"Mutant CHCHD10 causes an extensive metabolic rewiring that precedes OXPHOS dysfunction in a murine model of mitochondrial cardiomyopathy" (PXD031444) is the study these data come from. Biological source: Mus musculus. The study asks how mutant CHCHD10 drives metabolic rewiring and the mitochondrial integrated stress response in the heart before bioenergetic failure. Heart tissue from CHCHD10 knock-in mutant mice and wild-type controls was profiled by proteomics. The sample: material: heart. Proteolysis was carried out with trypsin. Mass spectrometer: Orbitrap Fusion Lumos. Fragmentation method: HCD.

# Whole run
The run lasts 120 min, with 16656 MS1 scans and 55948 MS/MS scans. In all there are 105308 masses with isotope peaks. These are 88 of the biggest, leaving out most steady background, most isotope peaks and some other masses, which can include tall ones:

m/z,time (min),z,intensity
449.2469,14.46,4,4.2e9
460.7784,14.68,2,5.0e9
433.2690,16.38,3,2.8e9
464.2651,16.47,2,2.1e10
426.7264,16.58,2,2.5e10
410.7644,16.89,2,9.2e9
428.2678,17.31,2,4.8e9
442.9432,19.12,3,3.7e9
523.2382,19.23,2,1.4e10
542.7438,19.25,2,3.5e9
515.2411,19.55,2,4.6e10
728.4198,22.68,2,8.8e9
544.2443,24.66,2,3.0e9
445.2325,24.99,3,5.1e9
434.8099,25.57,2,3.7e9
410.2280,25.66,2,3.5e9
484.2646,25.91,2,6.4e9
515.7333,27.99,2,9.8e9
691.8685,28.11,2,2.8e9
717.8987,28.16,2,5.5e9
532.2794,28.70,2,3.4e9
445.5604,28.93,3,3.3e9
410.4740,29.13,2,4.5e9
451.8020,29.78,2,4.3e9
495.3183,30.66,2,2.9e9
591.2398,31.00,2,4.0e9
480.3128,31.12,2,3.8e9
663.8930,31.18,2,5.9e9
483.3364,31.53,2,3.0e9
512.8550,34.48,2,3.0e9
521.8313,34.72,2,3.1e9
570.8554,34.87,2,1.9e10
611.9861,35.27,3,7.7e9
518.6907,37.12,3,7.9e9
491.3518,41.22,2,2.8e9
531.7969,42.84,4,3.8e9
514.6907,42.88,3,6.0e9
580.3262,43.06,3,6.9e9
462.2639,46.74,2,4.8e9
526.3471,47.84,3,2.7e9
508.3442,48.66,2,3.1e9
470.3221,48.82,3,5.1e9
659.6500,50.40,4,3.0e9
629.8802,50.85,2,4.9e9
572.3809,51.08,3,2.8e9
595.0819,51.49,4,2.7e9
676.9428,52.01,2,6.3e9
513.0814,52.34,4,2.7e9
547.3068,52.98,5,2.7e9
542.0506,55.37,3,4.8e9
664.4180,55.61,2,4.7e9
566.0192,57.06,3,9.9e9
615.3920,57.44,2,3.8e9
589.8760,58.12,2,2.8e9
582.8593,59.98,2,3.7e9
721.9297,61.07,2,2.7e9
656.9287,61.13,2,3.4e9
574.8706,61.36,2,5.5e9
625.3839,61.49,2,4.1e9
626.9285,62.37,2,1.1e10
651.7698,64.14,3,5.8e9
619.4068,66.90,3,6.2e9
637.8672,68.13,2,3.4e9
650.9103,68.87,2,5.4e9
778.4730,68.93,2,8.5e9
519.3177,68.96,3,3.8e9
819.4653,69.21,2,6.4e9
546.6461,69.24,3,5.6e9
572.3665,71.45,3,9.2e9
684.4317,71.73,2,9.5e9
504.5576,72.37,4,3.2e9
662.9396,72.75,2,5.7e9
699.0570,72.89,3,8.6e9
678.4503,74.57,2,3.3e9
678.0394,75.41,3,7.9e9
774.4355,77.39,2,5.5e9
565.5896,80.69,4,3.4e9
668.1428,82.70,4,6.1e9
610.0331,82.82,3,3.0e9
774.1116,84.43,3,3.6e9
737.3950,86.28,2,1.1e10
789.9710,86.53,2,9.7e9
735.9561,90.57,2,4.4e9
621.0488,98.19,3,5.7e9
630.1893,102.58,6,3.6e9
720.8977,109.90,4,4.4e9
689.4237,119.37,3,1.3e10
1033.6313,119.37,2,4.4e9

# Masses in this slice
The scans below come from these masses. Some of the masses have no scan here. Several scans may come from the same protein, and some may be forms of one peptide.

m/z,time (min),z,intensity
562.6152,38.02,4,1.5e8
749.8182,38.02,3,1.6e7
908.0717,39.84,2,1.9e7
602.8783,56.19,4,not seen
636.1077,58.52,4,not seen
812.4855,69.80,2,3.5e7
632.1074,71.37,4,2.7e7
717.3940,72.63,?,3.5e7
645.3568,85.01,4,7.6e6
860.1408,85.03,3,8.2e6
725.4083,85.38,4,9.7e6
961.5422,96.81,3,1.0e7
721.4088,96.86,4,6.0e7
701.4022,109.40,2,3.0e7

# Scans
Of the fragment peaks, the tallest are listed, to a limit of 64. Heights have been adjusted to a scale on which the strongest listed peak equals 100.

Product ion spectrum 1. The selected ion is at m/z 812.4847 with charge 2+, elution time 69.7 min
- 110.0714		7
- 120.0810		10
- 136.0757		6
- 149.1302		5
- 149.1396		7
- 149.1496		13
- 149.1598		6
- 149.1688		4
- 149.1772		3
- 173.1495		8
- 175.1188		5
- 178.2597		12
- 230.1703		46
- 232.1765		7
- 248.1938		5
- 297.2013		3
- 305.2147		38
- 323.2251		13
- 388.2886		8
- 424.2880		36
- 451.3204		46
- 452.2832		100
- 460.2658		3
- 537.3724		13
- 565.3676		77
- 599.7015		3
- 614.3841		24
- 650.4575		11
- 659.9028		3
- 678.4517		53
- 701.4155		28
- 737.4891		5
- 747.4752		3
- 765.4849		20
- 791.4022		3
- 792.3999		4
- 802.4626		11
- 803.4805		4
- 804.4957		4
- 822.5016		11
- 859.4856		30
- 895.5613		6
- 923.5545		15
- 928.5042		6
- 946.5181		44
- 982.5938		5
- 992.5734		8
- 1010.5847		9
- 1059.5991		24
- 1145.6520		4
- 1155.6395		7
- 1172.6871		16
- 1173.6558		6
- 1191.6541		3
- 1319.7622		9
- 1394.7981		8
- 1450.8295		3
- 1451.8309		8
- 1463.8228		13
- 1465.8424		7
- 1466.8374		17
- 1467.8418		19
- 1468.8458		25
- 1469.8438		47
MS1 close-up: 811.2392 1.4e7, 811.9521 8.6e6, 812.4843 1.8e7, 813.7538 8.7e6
Interpreted peaks: 451.3204 -> y1 +K[+304.2071], 614.3841 -> y2 +Y, 701.4155 -> y3 +S, 802.4626 -> y4 +T, 859.4856 -> y5 +G, 946.5181 -> y6 +S, 1059.5991 -> y7 +L, 1172.6871 -> y8 +L, 452.2832 -> b1 +[+304.2071]-F, 565.3676 -> b2 +L, 678.4517 -> b3 +L, 765.4849 -> b4 +S, 822.5016 -> b5 +G, 923.5545 -> b6 +T, 1010.5847 -> b7 +S, 1173.6558 -> b8 +Y, 928.5042 -> y6-H2O, 747.4752 -> b4-H2O, 804.4957 -> b5-H2O, 992.5734 -> b7-H2O, 1155.6395 -> b8-H2O, 424.2880 -> a1, 537.3724 -> a2, 650.4575 -> a3, 737.4891 -> a4, 895.5613 -> a6, 982.5938 -> a7, 1145.6520 -> a8, 803.4805 -> precursor-H2O++, 120.0810 -> immonium F, 136.0757 -> immonium Y, 305.2147 -> tag ion
Proposed peptide: [+304.2071]-FLLSGTSYK[+304.2071]
Est. probability: 99%
Protein: Trifunctional enzyme subunit beta, mitochondrial (Hadhb, Q99JY0)

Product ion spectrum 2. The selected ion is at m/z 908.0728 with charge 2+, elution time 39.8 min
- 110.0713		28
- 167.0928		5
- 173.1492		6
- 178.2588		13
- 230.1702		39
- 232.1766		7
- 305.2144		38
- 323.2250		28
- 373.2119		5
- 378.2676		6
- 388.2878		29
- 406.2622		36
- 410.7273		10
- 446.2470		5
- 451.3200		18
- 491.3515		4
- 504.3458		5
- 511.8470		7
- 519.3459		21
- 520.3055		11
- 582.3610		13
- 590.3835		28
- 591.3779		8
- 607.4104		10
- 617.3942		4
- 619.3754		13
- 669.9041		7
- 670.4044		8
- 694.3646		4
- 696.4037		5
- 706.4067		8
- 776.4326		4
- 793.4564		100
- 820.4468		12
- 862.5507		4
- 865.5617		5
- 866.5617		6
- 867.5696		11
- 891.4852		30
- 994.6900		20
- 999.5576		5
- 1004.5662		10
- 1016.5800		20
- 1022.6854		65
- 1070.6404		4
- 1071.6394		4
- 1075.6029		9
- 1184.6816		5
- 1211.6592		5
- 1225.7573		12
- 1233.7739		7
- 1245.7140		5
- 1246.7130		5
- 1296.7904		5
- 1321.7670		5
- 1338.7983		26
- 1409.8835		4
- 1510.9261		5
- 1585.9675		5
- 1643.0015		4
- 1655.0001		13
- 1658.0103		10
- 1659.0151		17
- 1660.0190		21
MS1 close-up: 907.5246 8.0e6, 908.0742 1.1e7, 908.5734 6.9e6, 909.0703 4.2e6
Interpreted peaks: 451.3200 -> y1 +K[+304.2071], 582.3610 -> y2 +M, 696.4037 -> y3 +N, 793.4564 -> y4 +P, 1225.7573 -> y5 +K[+304.2071], 1296.7904 -> y6 +A, 1409.8835 -> y7 +L, 406.2622 -> b1 +[+304.2071]-T, 519.3459 -> b2 +L, 590.3835 -> b3 +A, 1022.6854 -> b4 +K[+304.2071], 511.8470 -> b4++, 1233.7739 -> b6 +PN, 617.3942 -> b6++, 776.4326 -> y4-NH3, 378.2676 -> a1, 491.3515 -> a2, 994.6900 -> a4, 305.2144 -> tag ion
Proposed peptide: [+304.2071]-TLAK[+304.2071]PNMK[+304.2071]
Est. probability: 99%
Protein: Trifunctional enzyme subunit beta, mitochondrial (Hadhb, Q99JY0)

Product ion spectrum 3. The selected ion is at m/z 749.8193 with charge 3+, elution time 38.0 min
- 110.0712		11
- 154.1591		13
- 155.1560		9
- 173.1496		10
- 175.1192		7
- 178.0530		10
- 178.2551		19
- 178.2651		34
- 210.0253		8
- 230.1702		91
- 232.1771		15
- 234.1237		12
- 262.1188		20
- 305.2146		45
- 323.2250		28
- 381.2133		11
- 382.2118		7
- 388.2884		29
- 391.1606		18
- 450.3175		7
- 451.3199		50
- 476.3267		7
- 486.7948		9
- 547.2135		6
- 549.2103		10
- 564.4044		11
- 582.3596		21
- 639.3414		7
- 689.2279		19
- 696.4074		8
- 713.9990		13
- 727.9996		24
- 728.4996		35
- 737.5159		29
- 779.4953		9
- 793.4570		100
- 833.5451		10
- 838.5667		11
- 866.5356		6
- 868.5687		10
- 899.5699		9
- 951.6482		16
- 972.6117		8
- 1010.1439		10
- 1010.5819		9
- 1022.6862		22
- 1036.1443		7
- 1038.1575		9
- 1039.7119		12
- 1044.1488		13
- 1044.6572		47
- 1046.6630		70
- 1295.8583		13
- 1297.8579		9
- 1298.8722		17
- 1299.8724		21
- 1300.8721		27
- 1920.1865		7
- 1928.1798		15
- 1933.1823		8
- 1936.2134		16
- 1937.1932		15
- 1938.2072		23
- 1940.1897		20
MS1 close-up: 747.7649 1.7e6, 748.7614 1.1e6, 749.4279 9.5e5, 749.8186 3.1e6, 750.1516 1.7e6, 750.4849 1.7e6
Compared with scan 2, the neutral mass is about 432.31 Da heavier. Recurring here: that scan's y1, y2, y3 and y4. Shifted by that mass, divided by the ion's charge: scan 2's b1 to 838.5667 (b2 here), b2 to 951.6482 (b3 here), b3 to 1022.6862 (b4 here), b4++ to 727.9996 (b5++ here), b6++ to 833.5451 (b7++ here).
Interpreted peaks: 451.3199 -> y1 +K[+304.2071], 582.3596 -> y2 +M, 696.4074 -> y3 +N, 793.4570 -> y4 +P, 737.5159 -> b1 +[+304.2071]-K[+304.2071], 838.5667 -> b2 +T, 951.6482 -> b3 +L, 476.3267 -> b3++, 1022.6862 -> b4 +A, 727.9996 -> b5++ +K[+304.2071], 833.5451 -> b7++ +PN, 305.2146 -> tag ion, 728.4996 -> b5++ isotope
Proposed peptide: [+304.2071]-K[+304.2071]TLAK[+304.2071]PNMK[+304.2071]
Est. probability: 99%
Protein: Trifunctional enzyme subunit beta, mitochondrial (Hadhb, Q99JY0)

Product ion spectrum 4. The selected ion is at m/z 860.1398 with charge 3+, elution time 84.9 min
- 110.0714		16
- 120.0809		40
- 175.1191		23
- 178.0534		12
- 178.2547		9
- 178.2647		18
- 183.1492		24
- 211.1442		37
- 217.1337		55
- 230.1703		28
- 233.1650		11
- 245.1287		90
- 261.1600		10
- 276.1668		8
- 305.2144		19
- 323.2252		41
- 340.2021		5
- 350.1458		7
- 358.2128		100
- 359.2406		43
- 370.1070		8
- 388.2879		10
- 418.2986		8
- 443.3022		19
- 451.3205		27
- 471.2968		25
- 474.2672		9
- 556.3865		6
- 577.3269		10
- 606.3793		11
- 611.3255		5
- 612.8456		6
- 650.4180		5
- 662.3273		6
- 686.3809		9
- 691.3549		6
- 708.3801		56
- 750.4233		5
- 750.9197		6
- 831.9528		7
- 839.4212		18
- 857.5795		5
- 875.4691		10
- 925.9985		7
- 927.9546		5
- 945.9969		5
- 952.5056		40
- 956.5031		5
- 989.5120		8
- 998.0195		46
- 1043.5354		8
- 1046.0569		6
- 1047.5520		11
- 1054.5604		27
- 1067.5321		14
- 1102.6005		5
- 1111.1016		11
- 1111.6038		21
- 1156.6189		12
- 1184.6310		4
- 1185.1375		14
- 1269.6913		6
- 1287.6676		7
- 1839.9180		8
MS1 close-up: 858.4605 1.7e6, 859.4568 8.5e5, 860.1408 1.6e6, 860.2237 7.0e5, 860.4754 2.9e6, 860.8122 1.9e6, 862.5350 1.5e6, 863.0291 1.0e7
Interpreted peaks: 175.1191 -> y1 +R, 359.2406 -> y3 +LA, 474.2672 -> y4 +D, 611.3255 -> y5 +H, 708.3801 -> y6 +P, 839.4212 -> y7 +M, 952.5056 -> y8 +L, 1067.5321 -> y9 +D, 750.4233 -> y10++ +K[+304.2071], 831.9528 -> y11++ +Y, 875.4691 -> y12++ +S, 925.9985 -> y13++ +T, 998.0195 -> y15++ +SG, 1054.5604 -> y16++ +L, 1111.1016 -> y17++ +L, 1184.6310 -> y18++ +F, 211.1442 -> b2 +IP, 358.2128 -> b3 +F, 471.2968 -> b4 +L, 691.3549 -> y6-NH3, 945.9969 -> y14-NH3++, 989.5120 -> y15-NH3++, 1046.0569 -> y16-NH3++, 1102.6005 -> y17-NH3++, 340.2021 -> b3-H2O, 183.1492 -> a2, 443.3022 -> a4, 217.1337 -> int(PF-CO), 233.1650 -> int(FL-CO), 245.1287 -> int(PF), 261.1600 -> int(FL), 350.1458 -> int(PHD), 110.0714 -> immonium H, 120.0809 -> immonium F, 305.2144 -> tag ion, 750.9197 -> y10++ isotope, 1111.6038 -> y17++ isotope
Proposed peptide: IPFLLSGTSYK[+304.2071]DLMPHDLAR
Est. probability: 99%
Protein: Trifunctional enzyme subunit beta, mitochondrial (Hadhb, Q99JY0)

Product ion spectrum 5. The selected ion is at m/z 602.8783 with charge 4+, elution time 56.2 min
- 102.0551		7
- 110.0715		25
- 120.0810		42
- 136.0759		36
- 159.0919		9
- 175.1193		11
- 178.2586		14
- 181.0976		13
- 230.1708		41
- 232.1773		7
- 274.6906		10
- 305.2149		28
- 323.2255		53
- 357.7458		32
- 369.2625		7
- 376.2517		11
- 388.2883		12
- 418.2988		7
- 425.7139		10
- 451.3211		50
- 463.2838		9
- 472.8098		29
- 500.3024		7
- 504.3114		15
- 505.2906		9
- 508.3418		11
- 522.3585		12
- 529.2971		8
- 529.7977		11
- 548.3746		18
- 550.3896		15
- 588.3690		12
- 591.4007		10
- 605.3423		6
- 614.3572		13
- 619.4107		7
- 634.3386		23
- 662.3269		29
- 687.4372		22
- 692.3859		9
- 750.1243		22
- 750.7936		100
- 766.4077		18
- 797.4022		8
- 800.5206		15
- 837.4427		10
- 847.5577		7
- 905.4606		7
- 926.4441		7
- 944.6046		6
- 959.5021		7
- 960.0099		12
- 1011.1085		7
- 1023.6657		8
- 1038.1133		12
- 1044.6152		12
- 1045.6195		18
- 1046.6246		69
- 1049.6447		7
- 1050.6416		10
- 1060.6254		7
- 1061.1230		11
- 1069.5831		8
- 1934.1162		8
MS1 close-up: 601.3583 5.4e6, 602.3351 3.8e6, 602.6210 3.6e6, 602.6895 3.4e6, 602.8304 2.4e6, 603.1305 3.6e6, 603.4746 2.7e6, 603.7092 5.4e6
Interpreted peaks: 451.3211 -> y1 +K[+304.2071], 522.3585 -> y2 +A, 591.4007 -> y5++ +LNK[+304.2071], 369.2625 -> b1++ +[+304.2071]-K[+304.2071], 500.3024 -> b3++ +MM, 614.3572 -> b5++ +LD, 305.2149 -> tag ion
Proposed peptide: [+304.2071]-K[+304.2071]MMLDLNK[+304.2071]AK[+304.2071]
Est. probability: 90%
Protein: Trifunctional enzyme subunit beta, mitochondrial (Hadhb, Q99JY0)

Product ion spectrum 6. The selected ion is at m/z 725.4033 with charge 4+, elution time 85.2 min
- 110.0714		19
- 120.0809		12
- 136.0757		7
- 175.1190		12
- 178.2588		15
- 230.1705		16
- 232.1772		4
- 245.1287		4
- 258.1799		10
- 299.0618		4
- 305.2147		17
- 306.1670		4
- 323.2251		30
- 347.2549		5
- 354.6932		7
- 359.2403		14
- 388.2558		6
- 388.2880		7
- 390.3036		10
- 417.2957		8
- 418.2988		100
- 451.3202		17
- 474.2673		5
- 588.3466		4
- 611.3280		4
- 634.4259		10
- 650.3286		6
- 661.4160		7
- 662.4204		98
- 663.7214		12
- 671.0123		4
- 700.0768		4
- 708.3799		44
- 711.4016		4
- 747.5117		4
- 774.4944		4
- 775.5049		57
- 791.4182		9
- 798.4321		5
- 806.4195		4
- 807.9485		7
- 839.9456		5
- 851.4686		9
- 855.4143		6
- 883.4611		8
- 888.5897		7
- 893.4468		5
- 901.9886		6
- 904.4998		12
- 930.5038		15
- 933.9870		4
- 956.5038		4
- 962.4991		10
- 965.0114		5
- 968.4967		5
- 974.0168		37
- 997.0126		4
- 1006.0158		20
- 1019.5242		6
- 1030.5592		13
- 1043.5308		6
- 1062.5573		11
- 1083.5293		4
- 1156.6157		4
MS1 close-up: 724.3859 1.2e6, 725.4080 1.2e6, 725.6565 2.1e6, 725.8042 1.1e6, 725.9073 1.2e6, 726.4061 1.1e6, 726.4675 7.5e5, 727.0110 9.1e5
Against scan 4, this peptide measures about 320.19 Da heavier. Shared peaks include that scan's y1, y3, y4, y5 and y6.
Interpreted peaks: 175.1190 -> y1 +R, 359.2403 -> y3 +LA, 474.2673 -> y4 +D, 611.3280 -> y5 +H, 306.1670 -> y5++, 708.3799 -> y6 +P, 354.6932 -> y6++, 855.4143 -> y7 +M[+15.9949], 968.4967 -> y8 +L, 1083.5293 -> y9 +D, 839.9456 -> y11++ +YK[+304.2071], 883.4611 -> y12++ +S, 933.9870 -> y13++ +T, 962.4991 -> y14++ +G, 1006.0158 -> y15++ +S, 671.0123 -> y15+++, 1062.5573 -> y16++ +L, 418.2988 -> b1 +[+304.2071]-I, 662.4204 -> b3 +PF, 775.5049 -> b4 +L, 888.5897 -> b5 +L, 791.4182 -> y7-CH4SO, 904.4998 -> y8-CH4SO, 1019.5242 -> y9-CH4SO, 807.9485 -> y11-CH4SO++, 851.4686 -> y12-CH4SO++, 901.9886 -> y13-CH4SO++, 930.5038 -> y14-CH4SO++, 974.0168 -> y15-CH4SO++, 997.0126 -> y15-H2O++, 1030.5592 -> y16-CH4SO++, 390.3036 -> a1, 634.4259 -> a3, 747.5117 -> a4, 245.1287 -> int(PF), 661.4160 -> int(K[+304.2071]DL), 711.4016 -> int(YK[+304.2071]D), 798.4321 -> int(SYK[+304.2071]D), 110.0714 -> immonium H, 120.0809 -> immonium F, 136.0757 -> immonium Y, 305.2147 -> tag ion
Proposed peptide: [+304.2071]-IPFLLSGTSYK[+304.2071]DLM[+15.9949]PHDLAR
Est. probability: 90%
Protein: Trifunctional enzyme subunit beta, mitochondrial (Hadhb, Q99JY0)

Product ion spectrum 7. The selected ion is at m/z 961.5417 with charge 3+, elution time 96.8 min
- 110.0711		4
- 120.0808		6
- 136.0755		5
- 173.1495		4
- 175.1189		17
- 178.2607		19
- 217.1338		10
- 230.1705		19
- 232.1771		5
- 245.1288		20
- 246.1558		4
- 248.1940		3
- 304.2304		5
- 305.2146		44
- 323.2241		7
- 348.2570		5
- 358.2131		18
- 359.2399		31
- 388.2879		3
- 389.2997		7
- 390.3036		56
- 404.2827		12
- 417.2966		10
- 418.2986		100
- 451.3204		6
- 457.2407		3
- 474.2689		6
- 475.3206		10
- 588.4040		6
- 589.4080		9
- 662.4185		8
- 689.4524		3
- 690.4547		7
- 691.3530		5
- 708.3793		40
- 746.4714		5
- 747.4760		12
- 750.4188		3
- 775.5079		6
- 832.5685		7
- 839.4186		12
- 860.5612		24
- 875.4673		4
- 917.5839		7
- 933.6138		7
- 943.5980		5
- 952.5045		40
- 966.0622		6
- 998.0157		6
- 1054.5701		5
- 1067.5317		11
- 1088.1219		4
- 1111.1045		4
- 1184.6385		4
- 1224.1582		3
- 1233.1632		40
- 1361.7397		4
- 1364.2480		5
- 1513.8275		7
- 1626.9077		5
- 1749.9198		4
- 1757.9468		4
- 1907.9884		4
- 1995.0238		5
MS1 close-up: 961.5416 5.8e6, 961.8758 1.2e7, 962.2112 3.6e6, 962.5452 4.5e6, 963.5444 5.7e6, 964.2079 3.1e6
Against scan 4, this peptide measures about 304.21 Da heavier. Shared peaks include that scan's y8, y9, y10++, y12++, y15++, y16++, y17++ and y18++. Moved by the same mass: that scan's b3 to 662.4185, b4 to 775.5079.
Interpreted peaks: 175.1189 -> y1 +R, 246.1558 -> y2 +A, 359.2399 -> y3 +L, 474.2689 -> y4 +D, 708.3793 -> y6 +PH, 839.4186 -> y7 +M, 952.5045 -> y8 +L, 1067.5317 -> y9 +D, 750.4188 -> y10++ +K[+304.2071], 1749.9198 -> y12 +SY, 875.4673 -> y12++, 1907.9884 -> y14 +GT, 1995.0238 -> y15 +S, 998.0157 -> y15++, 1054.5701 -> y16++ +L, 1111.1045 -> y17++ +L, 1184.6385 -> y18++ +F, 1233.1632 -> y19++ +P, 418.2986 -> b1 +[+304.2071]-I, 662.4185 -> b3 +PF, 775.5079 -> b4 +L, 966.0622 -> b12++, 1088.1219 -> b14++ +LM, 457.2407 -> y4-NH3, 691.3530 -> y6-NH3, 1224.1582 -> y19-H2O++, 390.3036 -> a1, 217.1338 -> int(PF-CO), 245.1288 -> int(PF), 358.2131 -> int(PFL), 110.0711 -> immonium H, 120.0808 -> immonium F, 136.0755 -> immonium Y, 305.2146 -> tag ion
Proposed peptide: [+304.2071]-IPFLLSGTSYK[+304.2071]DLMPHDLAR
Est. probability: 99%
Protein: Trifunctional enzyme subunit beta, mitochondrial (Hadhb, Q99JY0)

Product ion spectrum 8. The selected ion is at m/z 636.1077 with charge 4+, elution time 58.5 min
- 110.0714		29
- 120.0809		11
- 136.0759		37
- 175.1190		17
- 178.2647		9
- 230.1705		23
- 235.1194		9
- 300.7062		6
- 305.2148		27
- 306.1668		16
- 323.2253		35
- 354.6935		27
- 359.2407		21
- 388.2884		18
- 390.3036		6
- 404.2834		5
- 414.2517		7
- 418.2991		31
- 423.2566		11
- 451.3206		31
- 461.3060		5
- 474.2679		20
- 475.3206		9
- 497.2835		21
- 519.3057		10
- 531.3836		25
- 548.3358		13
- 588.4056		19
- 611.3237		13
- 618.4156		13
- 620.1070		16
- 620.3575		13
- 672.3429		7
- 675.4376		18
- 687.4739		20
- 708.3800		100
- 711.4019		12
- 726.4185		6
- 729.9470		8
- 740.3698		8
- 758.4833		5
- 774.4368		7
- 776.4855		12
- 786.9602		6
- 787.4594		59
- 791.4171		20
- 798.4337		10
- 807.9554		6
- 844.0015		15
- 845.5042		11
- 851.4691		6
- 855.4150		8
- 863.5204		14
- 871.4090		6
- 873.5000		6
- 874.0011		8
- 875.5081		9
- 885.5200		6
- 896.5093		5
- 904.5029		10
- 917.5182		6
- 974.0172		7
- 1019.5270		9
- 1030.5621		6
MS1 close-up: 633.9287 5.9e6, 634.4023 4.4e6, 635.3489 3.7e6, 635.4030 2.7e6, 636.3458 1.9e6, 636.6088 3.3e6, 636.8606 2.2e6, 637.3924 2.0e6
Compared with scan 6, this peptide measures about 357.18 Da lighter. The peaks in common include scan 6's y1, y3, y4, y5, y5++, y6, y6++ and y7.
Interpreted peaks: 175.1190 -> y1 +R, 359.2407 -> y3 +LA, 474.2679 -> y4 +D, 611.3237 -> y5 +H, 306.1668 -> y5++, 708.3800 -> y6 +P, 354.6935 -> y6++, 855.4150 -> y7 +M[+15.9949], 418.2991 -> b1 +[+304.2071]-L, 531.3836 -> b2 +L, 618.4156 -> b3 +S, 675.4376 -> b4 +G, 776.4855 -> b5 +T, 863.5204 -> b6 +S, 729.9470 -> b8++ +YK[+304.2071], 787.4594 -> b9++ +D, 844.0015 -> b10++ +L, 917.5182 -> b11++ +M[+15.9949], 791.4171 -> y7-CH4SO, 904.5029 -> y8-CH4SO, 1019.5270 -> y9-CH4SO, 845.5042 -> b6-H2O, 390.3036 -> a1, 620.1070 -> precursor-CH4SO++++, 235.1194 -> int(PH), 548.3358 -> int(K[+304.2071]D), 711.4019 -> int(YK[+304.2071]D), 798.4337 -> int(SYK[+304.2071]D), 110.0714 -> immonium H, 136.0759 -> immonium Y, 305.2148 -> tag ion, 620.3575 -> precursor-CH4SO++++ isotope
Proposed peptide: [+304.2071]-LLSGTSYK[+304.2071]DLM[+15.9949]PHDLAR
Est. probability: 99%
Protein: Trifunctional enzyme subunit beta, mitochondrial (Hadhb, Q99JY0)

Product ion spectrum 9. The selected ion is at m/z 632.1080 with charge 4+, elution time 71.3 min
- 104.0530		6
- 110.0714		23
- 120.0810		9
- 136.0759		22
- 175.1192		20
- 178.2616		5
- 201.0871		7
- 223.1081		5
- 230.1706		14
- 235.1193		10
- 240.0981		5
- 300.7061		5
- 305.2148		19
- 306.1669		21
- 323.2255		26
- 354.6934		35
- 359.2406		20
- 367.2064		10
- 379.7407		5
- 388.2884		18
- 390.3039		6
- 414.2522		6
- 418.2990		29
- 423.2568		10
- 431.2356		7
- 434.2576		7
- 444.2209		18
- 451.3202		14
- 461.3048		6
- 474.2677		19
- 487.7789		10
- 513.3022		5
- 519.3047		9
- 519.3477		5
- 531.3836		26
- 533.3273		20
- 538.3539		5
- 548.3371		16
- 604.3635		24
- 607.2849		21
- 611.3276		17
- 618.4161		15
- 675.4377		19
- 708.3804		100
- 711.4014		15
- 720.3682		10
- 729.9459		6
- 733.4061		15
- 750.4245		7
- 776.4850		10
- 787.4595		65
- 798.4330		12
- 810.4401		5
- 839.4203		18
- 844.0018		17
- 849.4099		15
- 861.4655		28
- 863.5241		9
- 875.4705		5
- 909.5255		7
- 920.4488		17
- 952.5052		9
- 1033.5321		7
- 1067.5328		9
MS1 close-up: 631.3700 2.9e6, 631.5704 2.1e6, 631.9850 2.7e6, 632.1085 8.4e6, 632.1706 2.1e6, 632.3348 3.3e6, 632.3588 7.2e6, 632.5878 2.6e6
Against scan 8, the neutral mass is about 16.00 Da lighter. Shared peaks include scan 8's b10++, y1, y3, y4, y5, y5++, y6 and y6++. Moved by the same mass, divided by the ion's charge: that scan's b11++ to 909.5255, y7 to 839.4203.
Interpreted peaks: 175.1192 -> y1 +R, 359.2406 -> y3 +LA, 474.2677 -> y4 +D, 611.3276 -> y5 +H, 306.1669 -> y5++, 708.3804 -> y6 +P, 354.6934 -> y6++, 839.4203 -> y7 +M, 952.5052 -> y8 +L, 1067.5328 -> y9 +D, 750.4245 -> y10++ +K[+304.2071], 875.4705 -> y12++ +SY, 418.2990 -> b1 +[+304.2071]-L, 531.3836 -> b2 +L, 618.4161 -> b3 +S, 675.4377 -> b4 +G, 776.4850 -> b5 +T, 863.5241 -> b6 +S, 729.9459 -> b8++ +YK[+304.2071], 787.4595 -> b9++ +D, 844.0018 -> b10++ +L, 909.5255 -> b11++ +M, 390.3039 -> a1, 235.1193 -> int(PH), 548.3371 -> int(K[+304.2071]D), 711.4014 -> int(YK[+304.2071]D), 798.4330 -> int(SYK[+304.2071]D), 104.0530 -> immonium M, 110.0714 -> immonium H, 136.0759 -> immonium Y, 305.2148 -> tag ion
Proposed peptide: [+304.2071]-LLSGTSYK[+304.2071]DLMPHDLAR
Est. probability: 99%
Protein: Trifunctional enzyme subunit beta, mitochondrial (Hadhb, Q99JY0)

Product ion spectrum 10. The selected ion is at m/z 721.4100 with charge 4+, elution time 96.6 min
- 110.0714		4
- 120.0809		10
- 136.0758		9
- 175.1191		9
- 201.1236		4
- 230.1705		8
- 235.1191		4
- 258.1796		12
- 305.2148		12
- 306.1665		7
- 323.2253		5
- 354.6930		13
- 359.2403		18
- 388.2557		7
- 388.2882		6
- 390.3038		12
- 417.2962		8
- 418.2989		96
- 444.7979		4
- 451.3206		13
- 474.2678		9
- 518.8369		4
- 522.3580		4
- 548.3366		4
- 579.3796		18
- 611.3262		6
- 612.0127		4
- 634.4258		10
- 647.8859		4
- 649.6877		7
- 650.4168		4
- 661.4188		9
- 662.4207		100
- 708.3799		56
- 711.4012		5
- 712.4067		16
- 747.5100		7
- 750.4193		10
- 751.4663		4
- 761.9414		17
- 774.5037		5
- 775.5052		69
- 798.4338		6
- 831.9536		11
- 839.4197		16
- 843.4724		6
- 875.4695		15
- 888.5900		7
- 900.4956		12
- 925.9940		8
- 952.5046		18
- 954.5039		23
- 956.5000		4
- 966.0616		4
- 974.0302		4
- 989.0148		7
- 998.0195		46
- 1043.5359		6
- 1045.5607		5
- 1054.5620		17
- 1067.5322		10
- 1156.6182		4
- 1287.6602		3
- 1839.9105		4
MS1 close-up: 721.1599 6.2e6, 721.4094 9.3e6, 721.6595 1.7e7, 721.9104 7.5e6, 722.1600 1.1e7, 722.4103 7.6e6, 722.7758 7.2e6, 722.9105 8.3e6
The same neutral mass as scan 7, at another charge and at about the same time. Shared peaks include that scan's y6, y7, y8, y9, y10++, y12++, y15++ and y16++.
Interpreted peaks: 175.1191 -> y1 +R, 359.2403 -> y3 +LA, 474.2678 -> y4 +D, 611.3262 -> y5 +H, 306.1665 -> y5++, 708.3799 -> y6 +P, 354.6930 -> y6++, 839.4197 -> y7 +M, 952.5046 -> y8 +L, 1067.5322 -> y9 +D, 750.4193 -> y10++ +K[+304.2071], 831.9536 -> y11++ +Y, 875.4695 -> y12++ +S, 925.9940 -> y13++ +T, 954.5039 -> y14++ +G, 998.0195 -> y15++ +S, 1054.5620 -> y16++ +L, 418.2989 -> b1 +[+304.2071]-I, 662.4207 -> b3 +PF, 775.5052 -> b4 +L, 888.5900 -> b5 +L, 966.0616 -> b12++, 989.0148 -> y15-H2O++, 1045.5607 -> y16-H2O++, 390.3038 -> a1, 634.4258 -> a3, 747.5100 -> a4, 201.1236 -> int(LS), 235.1191 -> int(PH), 548.3366 -> int(K[+304.2071]D), 661.4188 -> int(K[+304.2071]DL), 711.4012 -> int(YK[+304.2071]D), 798.4338 -> int(SYK[+304.2071]D), 110.0714 -> immonium H, 120.0809 -> immonium F, 136.0758 -> immonium Y, 305.2148 -> tag ion
Proposed peptide: [+304.2071]-IPFLLSGTSYK[+304.2071]DLMPHDLAR
Est. probability: 99%
Protein: Trifunctional enzyme subunit beta, mitochondrial (Hadhb, Q99JY0)

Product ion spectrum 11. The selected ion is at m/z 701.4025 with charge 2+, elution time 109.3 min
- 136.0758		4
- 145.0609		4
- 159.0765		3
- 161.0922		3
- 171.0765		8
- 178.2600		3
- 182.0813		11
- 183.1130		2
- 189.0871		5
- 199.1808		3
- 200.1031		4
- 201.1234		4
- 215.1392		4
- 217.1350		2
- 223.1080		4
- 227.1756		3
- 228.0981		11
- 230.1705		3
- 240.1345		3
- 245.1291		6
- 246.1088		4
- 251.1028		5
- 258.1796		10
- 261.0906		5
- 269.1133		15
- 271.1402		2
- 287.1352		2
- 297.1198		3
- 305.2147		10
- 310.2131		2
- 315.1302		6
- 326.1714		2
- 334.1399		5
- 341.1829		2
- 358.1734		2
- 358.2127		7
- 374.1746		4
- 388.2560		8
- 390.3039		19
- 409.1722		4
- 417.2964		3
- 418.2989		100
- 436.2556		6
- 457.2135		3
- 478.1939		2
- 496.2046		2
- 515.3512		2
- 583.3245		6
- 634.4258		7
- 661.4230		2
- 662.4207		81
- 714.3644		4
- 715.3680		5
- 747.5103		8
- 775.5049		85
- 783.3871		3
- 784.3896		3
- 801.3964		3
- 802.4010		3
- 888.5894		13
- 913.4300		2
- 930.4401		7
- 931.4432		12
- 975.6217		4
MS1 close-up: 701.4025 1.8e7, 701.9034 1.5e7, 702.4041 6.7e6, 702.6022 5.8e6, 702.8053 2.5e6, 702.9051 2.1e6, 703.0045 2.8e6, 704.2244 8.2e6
Against scan 7, the neutral mass is about 1480.81 Da lighter. The peaks in common include scan 7's b1, b3 and b4. Moved by the same mass: scan 7's y12 to 269.1133 (y2 here).
Interpreted peaks: 182.0813 -> y1 +Y, 269.1133 -> y2 +S, 418.2989 -> b1 +[+304.2071]-I, 515.3512 -> b2 +P, 662.4207 -> b3 +F, 775.5049 -> b4 +L, 888.5894 -> b5 +L, 975.6217 -> b6 +S, 251.1028 -> y2-H2O, 409.1722 -> y4-H2O, 496.2046 -> y5-H2O, 390.3039 -> a1, 634.4258 -> a3, 747.5103 -> a4, 145.0609 -> int(SG), 159.0765 -> int(GT), 161.0922 -> int(TS-CO), 171.0765 -> int(TS-H2O), 183.1130 -> int(LS-H2O), 189.0871 -> int(TS), 199.1808 -> int(LL-CO), 201.1234 -> int(LS), 217.1350 -> int(PF-CO), 227.1756 -> int(LL), 228.0981 -> int(SGT-H2O), 245.1291 -> int(PF), 246.1088 -> int(SGT), 358.2127 -> int(PFL), 136.0758 -> immonium Y, 305.2147 -> tag ion
Proposed peptide: [+304.2071]-IPFLLSGTSY
Est. probability: 99%
Protein: Trifunctional enzyme subunit beta, mitochondrial (Hadhb, Q99JY0)

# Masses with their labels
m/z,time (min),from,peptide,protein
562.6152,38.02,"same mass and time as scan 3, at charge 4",[+304.2071]-K[+304.2071]TLAK[+304.2071]PNMK[+304.2071],Hadhb
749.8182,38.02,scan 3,[+304.2071]-K[+304.2071]TLAK[+304.2071]PNMK[+304.2071],Hadhb
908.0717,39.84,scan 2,[+304.2071]-TLAK[+304.2071]PNMK[+304.2071],Hadhb
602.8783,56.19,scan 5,[+304.2071]-K[+304.2071]MMLDLNK[+304.2071]AK[+304.2071],Hadhb
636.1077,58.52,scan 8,[+304.2071]-LLSGTSYK[+304.2071]DLM[+15.9949]PHDLAR,Hadhb
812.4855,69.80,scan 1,[+304.2071]-FLLSGTSYK[+304.2071],Hadhb
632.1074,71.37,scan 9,[+304.2071]-LLSGTSYK[+304.2071]DLMPHDLAR,Hadhb
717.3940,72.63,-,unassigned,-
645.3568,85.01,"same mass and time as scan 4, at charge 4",IPFLLSGTSYK[+304.2071]DLMPHDLAR,Hadhb
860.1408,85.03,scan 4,IPFLLSGTSYK[+304.2071]DLMPHDLAR,Hadhb
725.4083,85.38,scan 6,[+304.2071]-IPFLLSGTSYK[+304.2071]DLM[+15.9949]PHDLAR,Hadhb
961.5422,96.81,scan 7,[+304.2071]-IPFLLSGTSYK[+304.2071]DLMPHDLAR,Hadhb
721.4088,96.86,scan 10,[+304.2071]-IPFLLSGTSYK[+304.2071]DLMPHDLAR,Hadhb
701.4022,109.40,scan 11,[+304.2071]-IPFLLSGTSY,Hadhb

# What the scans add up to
- Scans 1, 2, 3, 4, 5, 6, 7, 8, 9, 10 and 11: 7 peptides of Trifunctional enzyme subunit beta, mitochondrial (Hadhb, Q99JY0). These scans cover residues 45-53, 63-82 and 182-191 of its 475 residues.